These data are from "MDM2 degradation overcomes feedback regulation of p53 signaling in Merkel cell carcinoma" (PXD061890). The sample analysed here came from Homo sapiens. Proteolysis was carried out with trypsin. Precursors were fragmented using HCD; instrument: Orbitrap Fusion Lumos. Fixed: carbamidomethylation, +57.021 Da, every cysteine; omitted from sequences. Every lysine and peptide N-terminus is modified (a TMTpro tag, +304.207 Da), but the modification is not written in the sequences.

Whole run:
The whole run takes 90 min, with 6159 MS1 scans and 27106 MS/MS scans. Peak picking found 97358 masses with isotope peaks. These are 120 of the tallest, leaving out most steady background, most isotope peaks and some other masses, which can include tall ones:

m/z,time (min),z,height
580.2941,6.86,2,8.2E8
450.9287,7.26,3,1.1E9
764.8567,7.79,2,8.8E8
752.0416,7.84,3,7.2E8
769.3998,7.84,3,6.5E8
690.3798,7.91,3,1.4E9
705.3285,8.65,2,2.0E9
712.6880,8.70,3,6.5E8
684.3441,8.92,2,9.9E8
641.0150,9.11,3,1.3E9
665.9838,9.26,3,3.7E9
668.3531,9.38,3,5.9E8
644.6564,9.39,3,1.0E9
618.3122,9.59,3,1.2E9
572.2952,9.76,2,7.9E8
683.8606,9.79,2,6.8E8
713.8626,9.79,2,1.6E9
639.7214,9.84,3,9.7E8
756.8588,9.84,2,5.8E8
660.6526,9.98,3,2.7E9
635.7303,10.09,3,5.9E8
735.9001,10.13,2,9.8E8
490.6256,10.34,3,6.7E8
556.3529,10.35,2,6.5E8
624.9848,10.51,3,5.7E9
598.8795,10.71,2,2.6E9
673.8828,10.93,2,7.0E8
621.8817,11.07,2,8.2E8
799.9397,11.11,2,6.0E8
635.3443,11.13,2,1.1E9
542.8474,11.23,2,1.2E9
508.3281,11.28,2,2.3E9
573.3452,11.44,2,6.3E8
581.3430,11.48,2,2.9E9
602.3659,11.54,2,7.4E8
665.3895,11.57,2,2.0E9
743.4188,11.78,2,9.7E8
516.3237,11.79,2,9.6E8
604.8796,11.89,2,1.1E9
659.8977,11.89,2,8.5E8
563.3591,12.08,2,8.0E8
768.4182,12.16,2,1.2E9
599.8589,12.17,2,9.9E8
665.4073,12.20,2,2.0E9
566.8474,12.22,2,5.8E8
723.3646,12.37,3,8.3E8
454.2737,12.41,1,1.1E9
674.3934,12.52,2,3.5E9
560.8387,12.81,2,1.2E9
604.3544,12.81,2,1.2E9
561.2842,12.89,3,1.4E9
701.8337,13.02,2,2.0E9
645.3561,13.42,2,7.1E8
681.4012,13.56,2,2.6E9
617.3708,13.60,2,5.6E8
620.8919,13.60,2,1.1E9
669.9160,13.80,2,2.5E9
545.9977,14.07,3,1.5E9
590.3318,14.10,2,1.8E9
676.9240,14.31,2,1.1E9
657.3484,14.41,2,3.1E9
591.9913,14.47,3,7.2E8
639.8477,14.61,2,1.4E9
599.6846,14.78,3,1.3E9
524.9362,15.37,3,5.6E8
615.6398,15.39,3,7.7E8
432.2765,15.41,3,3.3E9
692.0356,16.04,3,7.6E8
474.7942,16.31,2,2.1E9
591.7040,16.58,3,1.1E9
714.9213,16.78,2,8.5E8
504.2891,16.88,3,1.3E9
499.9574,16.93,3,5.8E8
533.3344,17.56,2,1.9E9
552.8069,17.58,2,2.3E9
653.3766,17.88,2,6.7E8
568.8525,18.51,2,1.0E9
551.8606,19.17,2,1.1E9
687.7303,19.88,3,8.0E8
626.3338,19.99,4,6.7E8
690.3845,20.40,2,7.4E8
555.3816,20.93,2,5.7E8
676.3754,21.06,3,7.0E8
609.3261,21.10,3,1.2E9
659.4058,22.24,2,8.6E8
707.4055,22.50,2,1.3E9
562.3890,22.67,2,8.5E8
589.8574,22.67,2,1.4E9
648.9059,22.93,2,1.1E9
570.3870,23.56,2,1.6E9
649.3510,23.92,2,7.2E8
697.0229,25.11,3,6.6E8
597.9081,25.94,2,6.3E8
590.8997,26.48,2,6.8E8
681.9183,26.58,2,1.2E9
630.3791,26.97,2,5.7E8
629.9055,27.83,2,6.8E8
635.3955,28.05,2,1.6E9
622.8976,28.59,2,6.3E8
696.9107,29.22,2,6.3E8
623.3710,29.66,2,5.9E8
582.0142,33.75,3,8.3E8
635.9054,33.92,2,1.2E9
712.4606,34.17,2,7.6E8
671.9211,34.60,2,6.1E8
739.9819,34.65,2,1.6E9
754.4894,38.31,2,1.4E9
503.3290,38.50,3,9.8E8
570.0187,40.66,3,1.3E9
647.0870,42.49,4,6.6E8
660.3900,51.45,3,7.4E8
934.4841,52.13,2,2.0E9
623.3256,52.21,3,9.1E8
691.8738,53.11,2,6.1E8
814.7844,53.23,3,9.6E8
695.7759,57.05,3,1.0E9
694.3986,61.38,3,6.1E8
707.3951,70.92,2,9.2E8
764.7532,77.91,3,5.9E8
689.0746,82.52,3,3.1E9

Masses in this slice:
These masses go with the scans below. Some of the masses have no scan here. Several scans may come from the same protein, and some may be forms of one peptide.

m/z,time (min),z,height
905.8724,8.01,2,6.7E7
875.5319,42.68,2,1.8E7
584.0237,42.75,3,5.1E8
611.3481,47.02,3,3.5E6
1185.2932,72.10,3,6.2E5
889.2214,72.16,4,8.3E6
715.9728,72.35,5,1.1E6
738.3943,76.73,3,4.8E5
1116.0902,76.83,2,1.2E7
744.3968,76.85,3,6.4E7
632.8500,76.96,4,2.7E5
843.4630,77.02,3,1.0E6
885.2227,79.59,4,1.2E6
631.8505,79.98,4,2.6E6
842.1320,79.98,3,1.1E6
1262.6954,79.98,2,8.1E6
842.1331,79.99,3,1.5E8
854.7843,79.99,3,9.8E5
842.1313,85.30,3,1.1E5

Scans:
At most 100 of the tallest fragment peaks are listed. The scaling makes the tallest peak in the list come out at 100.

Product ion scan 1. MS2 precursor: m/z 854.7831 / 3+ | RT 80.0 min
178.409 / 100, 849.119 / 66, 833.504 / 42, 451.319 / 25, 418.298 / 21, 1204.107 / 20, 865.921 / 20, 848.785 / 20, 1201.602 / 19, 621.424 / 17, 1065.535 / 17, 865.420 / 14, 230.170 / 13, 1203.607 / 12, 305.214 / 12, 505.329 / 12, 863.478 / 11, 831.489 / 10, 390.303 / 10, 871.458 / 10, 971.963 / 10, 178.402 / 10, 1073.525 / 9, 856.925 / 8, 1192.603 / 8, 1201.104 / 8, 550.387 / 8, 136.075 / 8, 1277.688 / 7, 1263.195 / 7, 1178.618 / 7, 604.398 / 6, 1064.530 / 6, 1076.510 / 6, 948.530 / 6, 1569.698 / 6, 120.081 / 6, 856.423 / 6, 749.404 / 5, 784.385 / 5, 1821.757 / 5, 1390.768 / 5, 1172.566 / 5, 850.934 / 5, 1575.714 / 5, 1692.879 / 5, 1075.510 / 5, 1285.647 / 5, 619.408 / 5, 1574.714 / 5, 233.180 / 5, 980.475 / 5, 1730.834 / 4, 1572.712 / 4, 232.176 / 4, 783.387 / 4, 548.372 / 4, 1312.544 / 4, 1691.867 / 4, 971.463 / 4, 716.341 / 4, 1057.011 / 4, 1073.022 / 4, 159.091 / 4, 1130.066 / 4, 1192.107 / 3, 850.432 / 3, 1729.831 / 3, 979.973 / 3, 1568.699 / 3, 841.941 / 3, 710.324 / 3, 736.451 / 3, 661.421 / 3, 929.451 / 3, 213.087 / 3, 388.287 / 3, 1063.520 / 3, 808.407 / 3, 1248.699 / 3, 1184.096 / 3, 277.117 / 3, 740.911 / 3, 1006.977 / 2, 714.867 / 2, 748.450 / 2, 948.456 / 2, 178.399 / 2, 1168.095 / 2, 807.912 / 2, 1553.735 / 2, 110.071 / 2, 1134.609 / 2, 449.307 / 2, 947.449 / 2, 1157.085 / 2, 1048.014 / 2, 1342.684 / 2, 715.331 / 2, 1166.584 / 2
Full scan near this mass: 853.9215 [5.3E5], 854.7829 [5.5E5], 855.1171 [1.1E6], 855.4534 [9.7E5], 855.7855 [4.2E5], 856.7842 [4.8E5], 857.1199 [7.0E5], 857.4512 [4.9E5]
Candidate: ISVGSDSDLVIWDPDAVK, carrying a potassium ion in place of a proton (+37.956 Da) at an undetermined site, 90%
Protein: Dihydropyrimidinase-related protein 3 (DPYSL3, Q14195)
Peak labels:
451.32	y1
550.39	y2
621.42	y3
736.45	y4
833.50	y5
1172.57	y7
1285.65	y8
749.40	y10 2+
850.43	y12 2+
979.97	y15 2+
1073.02	y17 2+
418.30	b1
505.33	b2
604.40	b3
661.42	b4
748.45	b5
863.48	b6
1065.54	b8
1178.62	b9
1277.69	b10
1390.77	b11
1729.83	b13
971.46	y15-NH3 2+
390.30	a1
848.79	precursor-H2O 3+
159.09	imm. W
305.21	whole tag
850.93	y12 2+ 13C
980.48	y15 2+ 13C
1073.53	y17 2+ 13C
1730.83	b13 13C

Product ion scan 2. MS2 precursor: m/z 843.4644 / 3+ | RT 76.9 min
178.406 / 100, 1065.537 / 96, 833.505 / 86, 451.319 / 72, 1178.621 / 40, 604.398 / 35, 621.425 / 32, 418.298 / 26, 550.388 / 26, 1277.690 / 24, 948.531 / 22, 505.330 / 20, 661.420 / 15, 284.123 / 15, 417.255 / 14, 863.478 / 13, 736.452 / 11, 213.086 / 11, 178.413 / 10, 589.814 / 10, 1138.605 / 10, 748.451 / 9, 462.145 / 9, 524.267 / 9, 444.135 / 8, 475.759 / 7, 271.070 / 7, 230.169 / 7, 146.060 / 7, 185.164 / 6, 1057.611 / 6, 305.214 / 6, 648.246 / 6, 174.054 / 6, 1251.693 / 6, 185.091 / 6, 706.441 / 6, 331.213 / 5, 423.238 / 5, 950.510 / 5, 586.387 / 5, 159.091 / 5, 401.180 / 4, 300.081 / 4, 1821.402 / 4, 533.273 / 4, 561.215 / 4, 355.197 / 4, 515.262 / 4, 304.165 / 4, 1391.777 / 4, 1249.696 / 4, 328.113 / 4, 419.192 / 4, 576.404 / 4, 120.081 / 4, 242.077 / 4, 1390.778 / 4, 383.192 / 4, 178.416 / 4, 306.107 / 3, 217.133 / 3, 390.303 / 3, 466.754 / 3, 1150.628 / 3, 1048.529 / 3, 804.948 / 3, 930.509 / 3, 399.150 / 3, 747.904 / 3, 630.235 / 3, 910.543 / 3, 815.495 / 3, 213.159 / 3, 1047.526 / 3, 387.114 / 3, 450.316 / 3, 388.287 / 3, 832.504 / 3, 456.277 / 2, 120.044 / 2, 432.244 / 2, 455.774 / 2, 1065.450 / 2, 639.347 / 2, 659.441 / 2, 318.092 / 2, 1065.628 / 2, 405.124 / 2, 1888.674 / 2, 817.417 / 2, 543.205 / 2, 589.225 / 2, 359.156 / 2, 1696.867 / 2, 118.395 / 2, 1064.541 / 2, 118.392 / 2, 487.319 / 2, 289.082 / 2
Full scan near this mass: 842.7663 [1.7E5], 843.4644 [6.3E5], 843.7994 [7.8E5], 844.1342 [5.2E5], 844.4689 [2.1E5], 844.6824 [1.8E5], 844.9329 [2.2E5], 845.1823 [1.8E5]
Relative to scan 1, the neutral mass is about 33.96 Da lighter. Recurring here: scan 1's b9, b10, b11, y1, y2, y3, y4 and y5. Moved by the same mass: scan 1's y7 to 1138.61, y8 to 1251.69.
Candidate: ISVGSDSDLVIW(kyn)DPDAVK, 90%
Protein: Dihydropyrimidinase-related protein 3 (DPYSL3, Q14195)
Peak labels:
451.32	y1
550.39	y2
621.43	y3
736.45	y4
833.51	y5
417.26	y5 2+
948.53	y6
1138.61	y7
1251.69	y8
418.30	b1
505.33	b2
604.40	b3
661.42	b4
748.45	b5
863.48	b6
950.51	b7
1065.54	b8
1178.62	b9
1277.69	b10
1390.78	b11
815.50	y5-H2O
487.32	b2-H2O
586.39	b3-H2O
1047.53	b8-H2O
390.30	a1
576.40	a3
1150.63	a9
1249.70	a10
185.09	internal DP-CO
185.16	internal LV-CO
213.09	internal DP
213.16	internal LV
284.12	internal PDA
300.08	internal DSD-H2O
304.17	internal IW(kyn)
306.11	internal W(kyn)D
318.09	internal DSD
328.11	internal DPD
359.16	internal VGSD
383.19	internal PDAV
399.15	internal DPDA
405.12	internal SDSD
419.19	internal IW(kyn)D
159.09	imm. W
305.21	whole tag
1048.53	b8-H2O 13C
1391.78	b11 13C

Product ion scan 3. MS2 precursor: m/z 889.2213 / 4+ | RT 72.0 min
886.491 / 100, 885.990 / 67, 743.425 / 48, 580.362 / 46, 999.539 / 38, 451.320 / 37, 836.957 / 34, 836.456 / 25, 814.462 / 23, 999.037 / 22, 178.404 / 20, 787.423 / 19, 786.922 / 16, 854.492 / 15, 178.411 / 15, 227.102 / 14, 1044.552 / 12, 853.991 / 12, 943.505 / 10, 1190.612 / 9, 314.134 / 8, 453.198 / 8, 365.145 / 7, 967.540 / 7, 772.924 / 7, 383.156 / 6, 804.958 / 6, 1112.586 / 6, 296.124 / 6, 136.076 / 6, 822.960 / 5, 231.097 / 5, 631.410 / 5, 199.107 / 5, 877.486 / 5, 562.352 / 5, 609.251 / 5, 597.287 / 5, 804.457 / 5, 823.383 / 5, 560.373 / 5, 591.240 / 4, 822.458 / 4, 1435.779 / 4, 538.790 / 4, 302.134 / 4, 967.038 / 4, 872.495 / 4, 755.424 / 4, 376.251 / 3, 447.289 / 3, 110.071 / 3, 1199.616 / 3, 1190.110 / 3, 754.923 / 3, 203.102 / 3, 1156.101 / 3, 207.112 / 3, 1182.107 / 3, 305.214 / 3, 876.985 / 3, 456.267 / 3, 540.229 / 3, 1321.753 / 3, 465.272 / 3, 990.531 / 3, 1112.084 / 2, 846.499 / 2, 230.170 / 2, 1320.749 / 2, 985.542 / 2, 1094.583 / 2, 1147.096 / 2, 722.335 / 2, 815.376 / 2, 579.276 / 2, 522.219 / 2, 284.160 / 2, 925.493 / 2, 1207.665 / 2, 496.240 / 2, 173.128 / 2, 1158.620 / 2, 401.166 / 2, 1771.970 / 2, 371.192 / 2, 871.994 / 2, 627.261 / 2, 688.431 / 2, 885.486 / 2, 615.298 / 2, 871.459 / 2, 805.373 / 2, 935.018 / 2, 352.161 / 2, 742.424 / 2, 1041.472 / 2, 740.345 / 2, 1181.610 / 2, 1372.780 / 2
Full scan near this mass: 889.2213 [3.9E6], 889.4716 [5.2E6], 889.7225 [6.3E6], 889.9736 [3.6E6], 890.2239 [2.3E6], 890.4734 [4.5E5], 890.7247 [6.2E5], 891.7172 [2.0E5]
Candidate: AALAGGTTM(ox)IIDHVVPEPESSLTEAYEK, 99%
Protein: Dihydropyrimidinase-related protein 3 (DPYSL3, Q14195)
Peak labels:
451.32	y1
580.36	y2
743.43	y3
814.46	y4
943.51	y5
1044.55	y6
376.25	b1
447.29	b2
560.37	b3
631.41	b4
688.43	b5
846.50	b7
1094.58	b9
1207.67	b10
1320.75	b11
1435.78	b12
786.92	b13 2+
836.46	b14 2+
885.99	b15 2+
999.04	b17 2+
1112.08	b19 2+
562.35	y2-H2O
925.49	y5-H2O
876.99	b15-H2O 2+
1190.11	b21-H2O 2+
199.11	internal PE-CO
203.10	internal TT
227.10	internal PE
231.10	internal TE
296.12	internal PES-H2O
302.13	internal TEA
314.13	internal PES
352.16	internal DHV
401.17	internal PESS
453.20	internal PEPE
540.23	internal PEPES
615.30	internal PESSLT
627.26	internal PEPESS
110.07	imm. H
136.08	imm. Y
305.21	whole tag
787.42	b13 2+ 13C
836.96	b14 2+ 13C
877.49	b15-H2O 2+ 13C
886.49	b15 2+ 13C
999.54	b17 2+ 13C
1112.59	b19 2+ 13C
1321.75	b11 13C

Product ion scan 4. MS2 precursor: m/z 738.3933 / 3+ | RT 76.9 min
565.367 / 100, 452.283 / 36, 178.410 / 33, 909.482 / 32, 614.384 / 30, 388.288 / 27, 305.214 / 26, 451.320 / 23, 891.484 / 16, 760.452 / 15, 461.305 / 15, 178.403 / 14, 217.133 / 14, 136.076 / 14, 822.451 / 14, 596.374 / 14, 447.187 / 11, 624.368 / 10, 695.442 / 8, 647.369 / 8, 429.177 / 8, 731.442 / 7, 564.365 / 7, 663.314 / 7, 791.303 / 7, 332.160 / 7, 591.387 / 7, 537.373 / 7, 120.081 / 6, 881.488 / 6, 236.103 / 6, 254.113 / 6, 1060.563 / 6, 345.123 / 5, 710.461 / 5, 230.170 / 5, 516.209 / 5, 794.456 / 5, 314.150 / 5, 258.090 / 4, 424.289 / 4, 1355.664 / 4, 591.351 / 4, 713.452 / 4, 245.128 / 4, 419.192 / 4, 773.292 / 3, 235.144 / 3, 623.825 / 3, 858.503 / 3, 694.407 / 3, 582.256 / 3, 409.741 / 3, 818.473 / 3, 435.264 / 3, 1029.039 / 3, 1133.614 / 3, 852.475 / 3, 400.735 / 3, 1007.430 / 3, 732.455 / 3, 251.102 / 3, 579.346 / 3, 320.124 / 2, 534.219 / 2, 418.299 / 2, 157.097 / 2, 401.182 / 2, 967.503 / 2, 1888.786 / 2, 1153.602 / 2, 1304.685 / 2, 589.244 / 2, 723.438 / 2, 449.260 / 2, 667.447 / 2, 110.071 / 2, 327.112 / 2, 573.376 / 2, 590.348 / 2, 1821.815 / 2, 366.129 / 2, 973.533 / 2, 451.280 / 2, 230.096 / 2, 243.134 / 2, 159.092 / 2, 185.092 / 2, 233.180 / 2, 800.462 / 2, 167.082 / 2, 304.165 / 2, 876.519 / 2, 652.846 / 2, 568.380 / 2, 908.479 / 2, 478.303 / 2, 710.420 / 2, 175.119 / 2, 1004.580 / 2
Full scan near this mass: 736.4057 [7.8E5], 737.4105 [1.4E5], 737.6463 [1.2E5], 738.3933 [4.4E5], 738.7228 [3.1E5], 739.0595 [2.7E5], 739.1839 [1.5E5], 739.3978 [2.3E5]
Candidate: FIPCSPFSD(-h2o)YVYK, 60%; or FIPCSPFS(-h2o)DYVYK, 15%
These differ only in where the modification sits.
Protein: Dihydropyrimidinase-related protein 3 (DPYSL3, Q14195), if the peptide is right
Peak labels for the first candidate:
451.32	y1
614.38	y2
713.45	y3
876.52	y4
973.53	y5
1060.56	y6
1304.69	y8
652.85	y8 2+
452.28	b1
565.37	b2
822.45	b4
909.48	b5
1153.60	b7
596.37	y2-H2O
695.44	y3-H2O
858.50	y4-H2O
424.29	a1
537.37	a2
794.46	a4
881.49	a5
157.10	internal SP-CO
167.08	internal SP-H2O
185.09	internal SP
217.13	internal PF-CO
230.10	internal PC-CO
245.13	internal PF
258.09	internal PC
314.15	internal SPF-H2O
327.11	internal PCS-H2O
332.16	internal SPF
345.12	internal PCS
419.19	internal SPFS
429.18	internal PFSD(-h2o)
447.19	internal SD(-h2o)YV
589.24	internal PCSPF
120.08	imm. F
136.08	imm. Y
305.21	whole tag

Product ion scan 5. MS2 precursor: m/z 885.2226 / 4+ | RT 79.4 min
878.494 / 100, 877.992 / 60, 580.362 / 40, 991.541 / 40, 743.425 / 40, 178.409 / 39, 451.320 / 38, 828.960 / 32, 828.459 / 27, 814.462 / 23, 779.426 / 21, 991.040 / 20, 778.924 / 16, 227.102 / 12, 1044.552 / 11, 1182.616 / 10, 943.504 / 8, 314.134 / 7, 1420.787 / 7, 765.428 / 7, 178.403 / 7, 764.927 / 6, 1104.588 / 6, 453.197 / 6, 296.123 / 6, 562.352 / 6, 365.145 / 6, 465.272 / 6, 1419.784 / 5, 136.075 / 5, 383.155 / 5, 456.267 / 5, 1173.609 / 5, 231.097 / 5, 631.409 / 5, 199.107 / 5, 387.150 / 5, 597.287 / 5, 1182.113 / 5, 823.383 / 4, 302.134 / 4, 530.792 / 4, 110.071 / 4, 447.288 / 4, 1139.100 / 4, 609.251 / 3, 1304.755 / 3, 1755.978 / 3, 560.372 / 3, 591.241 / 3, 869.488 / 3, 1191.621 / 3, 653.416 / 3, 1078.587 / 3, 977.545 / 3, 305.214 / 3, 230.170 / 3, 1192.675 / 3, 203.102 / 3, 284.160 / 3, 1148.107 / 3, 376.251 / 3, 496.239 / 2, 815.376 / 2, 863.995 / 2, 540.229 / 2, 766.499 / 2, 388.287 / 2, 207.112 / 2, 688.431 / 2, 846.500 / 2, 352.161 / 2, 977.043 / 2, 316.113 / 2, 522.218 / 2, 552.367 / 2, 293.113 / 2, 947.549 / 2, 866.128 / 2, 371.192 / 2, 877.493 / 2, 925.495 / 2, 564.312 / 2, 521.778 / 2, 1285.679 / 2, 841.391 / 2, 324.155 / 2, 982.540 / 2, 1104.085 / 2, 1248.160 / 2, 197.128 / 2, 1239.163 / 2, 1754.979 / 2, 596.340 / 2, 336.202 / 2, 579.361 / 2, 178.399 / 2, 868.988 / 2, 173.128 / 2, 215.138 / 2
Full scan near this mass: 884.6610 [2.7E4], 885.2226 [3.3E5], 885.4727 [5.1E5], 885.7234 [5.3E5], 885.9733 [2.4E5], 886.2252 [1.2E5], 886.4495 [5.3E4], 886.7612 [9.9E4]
Against scan 3, this peptide measures about 15.99 Da lighter. Recurring here: scan 3's b5, b7, y1, y2, y3, y4, y5 and y6. Moved by the same mass, divided by the ion's charge: scan 3's b9 to 1078.59, b11 to 1304.76, b12 to 1419.78, b13 2+ to 778.92, b14 2+ to 828.46.
Candidate: AALAGGTTMIIDHVVPEPESSLTEAYEK, 99%
Protein: Dihydropyrimidinase-related protein 3 (DPYSL3, Q14195)
Peak labels:
451.32	y1
580.36	y2
743.43	y3
814.46	y4
943.50	y5
1044.55	y6
376.25	b1
447.29	b2
560.37	b3
631.41	b4
688.43	b5
846.50	b7
947.55	b8
1078.59	b9
1304.76	b11
1419.78	b12
778.92	b13 2+
828.46	b14 2+
1754.98	b15
877.99	b15 2+
991.04	b17 2+
1104.09	b19 2+
562.35	y2-H2O
925.50	y5-H2O
868.99	b15-H2O 2+
1182.11	b21-H2O 2+
197.13	internal VP
199.11	internal PE-CO
203.10	internal TT
215.14	internal LT
227.10	internal PE
231.10	internal TE
293.11	internal YE
296.12	internal PES-H2O
302.13	internal TEA
314.13	internal PES
324.16	internal PEP
336.20	internal HVV
352.16	internal DHV
453.20	internal PEPE
540.23	internal PEPES
110.07	imm. H
136.08	imm. Y
305.21	whole tag
779.43	b13 2+ 13C
828.96	b14 2+ 13C
869.49	b15-H2O 2+ 13C
878.49	b15 2+ 13C
991.54	b17 2+ 13C
1182.62	b21-H2O 2+ 13C
1420.79	b12 13C
1755.98	b15 13C

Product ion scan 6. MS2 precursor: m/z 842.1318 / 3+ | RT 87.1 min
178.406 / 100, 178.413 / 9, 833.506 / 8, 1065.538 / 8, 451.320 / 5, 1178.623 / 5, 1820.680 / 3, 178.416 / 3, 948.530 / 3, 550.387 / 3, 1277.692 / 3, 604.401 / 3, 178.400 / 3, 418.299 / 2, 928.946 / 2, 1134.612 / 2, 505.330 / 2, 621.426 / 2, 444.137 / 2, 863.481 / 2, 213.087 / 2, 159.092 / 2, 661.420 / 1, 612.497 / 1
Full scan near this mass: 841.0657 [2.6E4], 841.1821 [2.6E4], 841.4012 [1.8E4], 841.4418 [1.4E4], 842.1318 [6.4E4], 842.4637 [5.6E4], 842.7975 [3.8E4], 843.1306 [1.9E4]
Relative to scan 2, the neutral mass is about 4.00 Da lighter. Recurring here: scan 2's b8, b9, b10, y1, y2, y3, y5 and y6. Shifted by that mass: scan 2's y7 to 1134.61.
Candidate: ISVGSDSDLVIWDPDAVK, 99%
Protein: Dihydropyrimidinase-related protein 3 (DPYSL3, Q14195)
Peak labels:
451.32	y1
550.39	y2
621.43	y3
833.51	y5
948.53	y6
1134.61	y7
418.30	b1
505.33	b2
604.40	b3
661.42	b4
863.48	b6
1065.54	b8
1178.62	b9
1277.69	b10
159.09	imm. W

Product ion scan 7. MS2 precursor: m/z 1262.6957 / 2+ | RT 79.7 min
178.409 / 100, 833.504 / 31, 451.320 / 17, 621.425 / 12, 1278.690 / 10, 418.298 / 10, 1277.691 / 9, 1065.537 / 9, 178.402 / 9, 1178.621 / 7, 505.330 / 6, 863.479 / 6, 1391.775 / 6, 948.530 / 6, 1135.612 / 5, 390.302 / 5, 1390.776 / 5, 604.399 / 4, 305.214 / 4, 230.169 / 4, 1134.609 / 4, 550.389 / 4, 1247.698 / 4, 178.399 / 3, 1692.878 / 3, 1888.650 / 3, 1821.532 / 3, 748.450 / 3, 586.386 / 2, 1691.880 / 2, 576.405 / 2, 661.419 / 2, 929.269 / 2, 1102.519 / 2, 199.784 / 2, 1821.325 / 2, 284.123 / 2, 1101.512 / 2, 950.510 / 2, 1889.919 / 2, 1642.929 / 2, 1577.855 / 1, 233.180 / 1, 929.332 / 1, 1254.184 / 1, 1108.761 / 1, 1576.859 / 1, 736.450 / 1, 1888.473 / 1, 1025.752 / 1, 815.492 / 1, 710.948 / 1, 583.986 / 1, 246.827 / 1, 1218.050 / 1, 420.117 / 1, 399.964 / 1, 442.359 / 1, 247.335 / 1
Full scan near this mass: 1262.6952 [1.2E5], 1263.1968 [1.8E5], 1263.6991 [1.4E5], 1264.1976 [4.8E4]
The same neutral mass as scan 6, in a different charge state, but 7 min earlier. Shared peaks include scan 6's b9, b10, y1, y2, y3, y5, y6 and y7.
Candidate: ISVGSDSDLVIWDPDAVK, 99%
Protein: Dihydropyrimidinase-related protein 3 (DPYSL3, Q14195)
Peak labels:
451.32	y1
550.39	y2
621.43	y3
736.45	y4
833.50	y5
948.53	y6
1134.61	y7
1247.70	y8
418.30	b1
505.33	b2
604.40	b3
661.42	b4
748.45	b5
863.48	b6
950.51	b7
1065.54	b8
1178.62	b9
1277.69	b10
1390.78	b11
1576.86	b12
1691.88	b13
815.49	y5-H2O
586.39	b3-H2O
390.30	a1
576.41	a3
1254.18	precursor-NH3 2+
284.12	internal PDA
305.21	whole tag
1135.61	y7 13C
1278.69	b10 13C
1391.78	b11 13C
1577.86	b12 13C
1692.88	b13 13C

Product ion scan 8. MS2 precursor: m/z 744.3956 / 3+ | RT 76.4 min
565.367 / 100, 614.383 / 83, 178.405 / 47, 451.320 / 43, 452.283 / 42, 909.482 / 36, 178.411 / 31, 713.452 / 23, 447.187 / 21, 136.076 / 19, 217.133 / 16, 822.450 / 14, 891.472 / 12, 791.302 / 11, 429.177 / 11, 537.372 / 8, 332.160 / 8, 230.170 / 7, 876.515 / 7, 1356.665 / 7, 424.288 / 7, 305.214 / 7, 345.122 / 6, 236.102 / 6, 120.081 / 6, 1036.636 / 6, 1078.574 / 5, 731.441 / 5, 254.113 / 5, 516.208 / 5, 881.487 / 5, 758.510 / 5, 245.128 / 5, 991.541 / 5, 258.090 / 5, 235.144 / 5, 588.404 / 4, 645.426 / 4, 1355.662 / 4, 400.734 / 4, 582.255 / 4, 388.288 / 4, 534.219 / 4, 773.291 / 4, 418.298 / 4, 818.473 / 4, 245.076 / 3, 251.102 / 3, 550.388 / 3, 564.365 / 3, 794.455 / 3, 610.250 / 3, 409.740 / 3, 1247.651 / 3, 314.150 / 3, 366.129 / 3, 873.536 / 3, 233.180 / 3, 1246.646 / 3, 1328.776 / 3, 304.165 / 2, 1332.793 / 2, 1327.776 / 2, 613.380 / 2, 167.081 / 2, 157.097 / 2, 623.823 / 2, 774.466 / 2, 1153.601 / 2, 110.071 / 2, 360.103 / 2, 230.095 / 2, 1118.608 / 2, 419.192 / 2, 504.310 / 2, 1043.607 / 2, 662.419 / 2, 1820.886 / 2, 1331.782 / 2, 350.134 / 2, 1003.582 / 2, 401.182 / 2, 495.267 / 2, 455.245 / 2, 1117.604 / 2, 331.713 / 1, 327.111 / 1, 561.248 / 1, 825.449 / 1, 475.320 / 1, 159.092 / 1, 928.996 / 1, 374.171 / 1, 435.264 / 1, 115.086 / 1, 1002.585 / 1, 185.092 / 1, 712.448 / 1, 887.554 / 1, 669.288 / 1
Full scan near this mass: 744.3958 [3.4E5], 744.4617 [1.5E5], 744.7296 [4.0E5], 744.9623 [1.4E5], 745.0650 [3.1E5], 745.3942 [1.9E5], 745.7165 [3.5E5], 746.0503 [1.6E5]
Candidate: FIPCSPFSDYVYK, 99%
Protein: Dihydropyrimidinase-related protein 3 (DPYSL3, Q14195)
Peak labels:
451.32	y1
614.38	y2
713.45	y3
876.52	y4
991.54	y5
1078.57	y6
452.28	b1
565.37	b2
662.42	b3
822.45	b4
909.48	b5
1153.60	b7
1355.66	b9
891.47	b5-H2O
424.29	a1
537.37	a2
794.46	a4
881.49	a5
157.10	internal SP-CO
167.08	internal SP-H2O
185.09	internal SP
217.13	internal PF-CO
230.10	internal PC-CO
245.13	internal PF
258.09	internal PC
314.15	internal SPF-H2O
327.11	internal PCS-H2O
332.16	internal SPF
345.12	internal PCS
350.13	internal FSD
366.13	internal SDY
419.19	internal SPFS
447.19	internal PFSD
610.25	internal PFSDY
120.08	imm. F
136.08	imm. Y
305.21	whole tag

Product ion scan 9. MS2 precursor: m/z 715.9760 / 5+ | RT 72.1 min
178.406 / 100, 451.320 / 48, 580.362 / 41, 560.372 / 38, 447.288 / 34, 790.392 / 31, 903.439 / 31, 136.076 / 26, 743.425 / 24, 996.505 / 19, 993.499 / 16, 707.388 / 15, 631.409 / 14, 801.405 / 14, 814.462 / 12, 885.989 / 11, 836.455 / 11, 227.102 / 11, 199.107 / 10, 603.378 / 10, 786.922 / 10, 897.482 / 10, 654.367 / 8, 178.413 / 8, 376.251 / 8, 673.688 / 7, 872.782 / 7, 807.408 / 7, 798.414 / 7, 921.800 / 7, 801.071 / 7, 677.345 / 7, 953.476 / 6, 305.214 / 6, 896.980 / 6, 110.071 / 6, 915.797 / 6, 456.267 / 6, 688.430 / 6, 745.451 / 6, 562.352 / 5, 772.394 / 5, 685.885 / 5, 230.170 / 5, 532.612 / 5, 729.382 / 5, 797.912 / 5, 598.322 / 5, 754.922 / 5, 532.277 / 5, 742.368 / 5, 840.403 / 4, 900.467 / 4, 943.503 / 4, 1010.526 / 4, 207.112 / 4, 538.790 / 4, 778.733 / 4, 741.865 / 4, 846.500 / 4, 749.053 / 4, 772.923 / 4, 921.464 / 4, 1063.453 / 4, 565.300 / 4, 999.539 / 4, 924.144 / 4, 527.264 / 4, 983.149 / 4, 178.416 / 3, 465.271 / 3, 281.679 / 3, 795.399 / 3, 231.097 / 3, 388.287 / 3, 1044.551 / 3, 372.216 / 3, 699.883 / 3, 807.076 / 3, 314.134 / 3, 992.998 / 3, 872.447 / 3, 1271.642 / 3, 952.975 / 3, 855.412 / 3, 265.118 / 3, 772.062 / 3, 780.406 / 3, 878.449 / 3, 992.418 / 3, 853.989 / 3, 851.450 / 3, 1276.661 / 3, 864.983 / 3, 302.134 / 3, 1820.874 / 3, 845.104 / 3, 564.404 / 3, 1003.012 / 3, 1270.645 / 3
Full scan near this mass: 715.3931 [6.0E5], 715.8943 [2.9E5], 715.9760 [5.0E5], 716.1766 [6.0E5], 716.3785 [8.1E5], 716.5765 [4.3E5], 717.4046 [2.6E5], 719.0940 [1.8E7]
Compared with scan 3, this peptide measures about 21.99 Da heavier. Shared peaks include scan 3's b14 2+, b15 2+, y1, y2, y3, y4, y5 and y6.
Candidate: AALAGGTTM(ox)IIDHVVPEPESSLTEAYEK and a sodium ion in place of a proton (+21.982 Da), position not fixed by the fragments, 90%
Protein: Dihydropyrimidinase-related protein 3 (DPYSL3, Q14195)
Peak labels:
451.32	y1
580.36	y2
743.43	y3
372.22	y3 2+
814.46	y4
943.50	y5
1044.55	y6
741.87	y10 2+
790.39	y11 2+
903.44	y13 2+
952.98	y14 2+
376.25	b1
447.29	b2
560.37	b3
631.41	b4
688.43	b5
745.45	b6
846.50	b7
786.92	b13 2+
836.46	b14 2+
885.99	b15 2+
562.35	y2-H2O
281.68	y2-H2O 2+
993.50	y15-H2O 2+
199.11	internal PE-CO
227.10	internal PE
231.10	internal TE
302.13	internal TEA
110.07	imm. H
136.08	imm. Y
305.21	whole tag
742.37	y10 2+ 13C
953.48	y14 2+ 13C

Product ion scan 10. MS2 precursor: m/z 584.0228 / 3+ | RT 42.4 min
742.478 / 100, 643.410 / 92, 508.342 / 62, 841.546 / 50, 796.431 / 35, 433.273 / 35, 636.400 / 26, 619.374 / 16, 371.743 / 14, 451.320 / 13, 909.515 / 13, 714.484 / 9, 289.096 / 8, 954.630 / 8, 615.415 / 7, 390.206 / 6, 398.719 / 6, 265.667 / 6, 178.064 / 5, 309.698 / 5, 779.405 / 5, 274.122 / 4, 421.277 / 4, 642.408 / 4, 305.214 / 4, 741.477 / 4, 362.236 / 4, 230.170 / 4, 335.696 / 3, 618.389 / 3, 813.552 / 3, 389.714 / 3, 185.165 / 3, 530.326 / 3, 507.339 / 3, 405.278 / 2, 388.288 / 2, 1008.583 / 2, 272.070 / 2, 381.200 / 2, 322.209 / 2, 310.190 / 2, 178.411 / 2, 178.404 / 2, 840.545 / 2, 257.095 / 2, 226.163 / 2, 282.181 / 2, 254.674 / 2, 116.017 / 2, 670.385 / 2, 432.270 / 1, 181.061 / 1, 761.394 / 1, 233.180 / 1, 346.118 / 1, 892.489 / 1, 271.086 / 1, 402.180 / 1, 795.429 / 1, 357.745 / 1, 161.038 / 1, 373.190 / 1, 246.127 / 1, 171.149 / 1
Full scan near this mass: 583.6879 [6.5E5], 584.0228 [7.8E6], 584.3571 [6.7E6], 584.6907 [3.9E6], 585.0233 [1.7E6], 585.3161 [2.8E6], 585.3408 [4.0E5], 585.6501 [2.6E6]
Candidate: GAPLVVICQGK, 99%
Protein: Dihydropyrimidinase-related protein 3 (DPYSL3, Q14195)
Peak labels:
451.32	y1
226.16	y1 2+
508.34	y2
254.67	y2 2+
636.40	y3
796.43	y4
398.72	y4 2+
909.52	y5
1008.58	y6
362.24	b1
433.27	b2
530.33	b3
643.41	b4
742.48	b5
841.55	b6
954.63	b7
618.39	y3-H2O
619.37	y3-NH3
310.19	y3-NH3 2+
779.41	y4-NH3
390.21	y4-NH3 2+
892.49	y5-NH3
405.28	a2
615.42	a4
714.48	a5
813.55	a6
246.13	internal IC-CO
274.12	internal IC
282.18	internal APL
289.10	internal CQ
346.12	internal CQG
373.19	internal VIC
402.18	internal ICQ
305.21	whole tag

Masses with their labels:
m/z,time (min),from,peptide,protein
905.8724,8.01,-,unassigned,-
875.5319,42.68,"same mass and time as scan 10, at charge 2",GAPLVVICQGK,DPYSL3
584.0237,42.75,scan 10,GAPLVVICQGK,DPYSL3
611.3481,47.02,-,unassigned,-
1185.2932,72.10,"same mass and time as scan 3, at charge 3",AALAGGTTM(ox)IIDHVVPEPESSLTEAYEK,DPYSL3
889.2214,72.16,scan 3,AALAGGTTM(ox)IIDHVVPEPESSLTEAYEK,DPYSL3
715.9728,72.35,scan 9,AALAGGTTM(ox)IIDHVVPEPESSLTEAYEK with a sodium ion in place of a proton (+21.982 Da) (unlocalised),DPYSL3
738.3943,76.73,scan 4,FIPCSPFSD(-h2o)YVYK (uncertain),"DPYSL3, if the peptide is right"
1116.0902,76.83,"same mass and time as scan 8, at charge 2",FIPCSPFSDYVYK,DPYSL3
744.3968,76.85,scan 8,FIPCSPFSDYVYK,DPYSL3
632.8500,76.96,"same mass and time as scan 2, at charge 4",ISVGSDSDLVIW(kyn)DPDAVK,DPYSL3
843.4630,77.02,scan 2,ISVGSDSDLVIW(kyn)DPDAVK,DPYSL3
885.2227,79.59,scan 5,AALAGGTTMIIDHVVPEPESSLTEAYEK,DPYSL3
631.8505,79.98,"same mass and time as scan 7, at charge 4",ISVGSDSDLVIWDPDAVK,DPYSL3
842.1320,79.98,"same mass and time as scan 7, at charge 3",ISVGSDSDLVIWDPDAVK,DPYSL3
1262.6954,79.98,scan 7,ISVGSDSDLVIWDPDAVK,DPYSL3
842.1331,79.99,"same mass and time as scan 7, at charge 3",ISVGSDSDLVIWDPDAVK,DPYSL3
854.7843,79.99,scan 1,"ISVGSDSDLVIWDPDAVK and a potassium ion in place of a proton (+37.956 Da), position not fixed by the fragments",DPYSL3
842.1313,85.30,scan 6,ISVGSDSDLVIWDPDAVK,DPYSL3

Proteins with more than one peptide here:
- Scans 1, 2, 3, 5, 6, 7, 8, 9 and 10: 4 peptides of Dihydropyrimidinase-related protein 3 (DPYSL3, Q14195). These scans cover residues 95-122, 401-418, 441-451 and 468-480 of its 570 residues. Scan 4 may belong here too.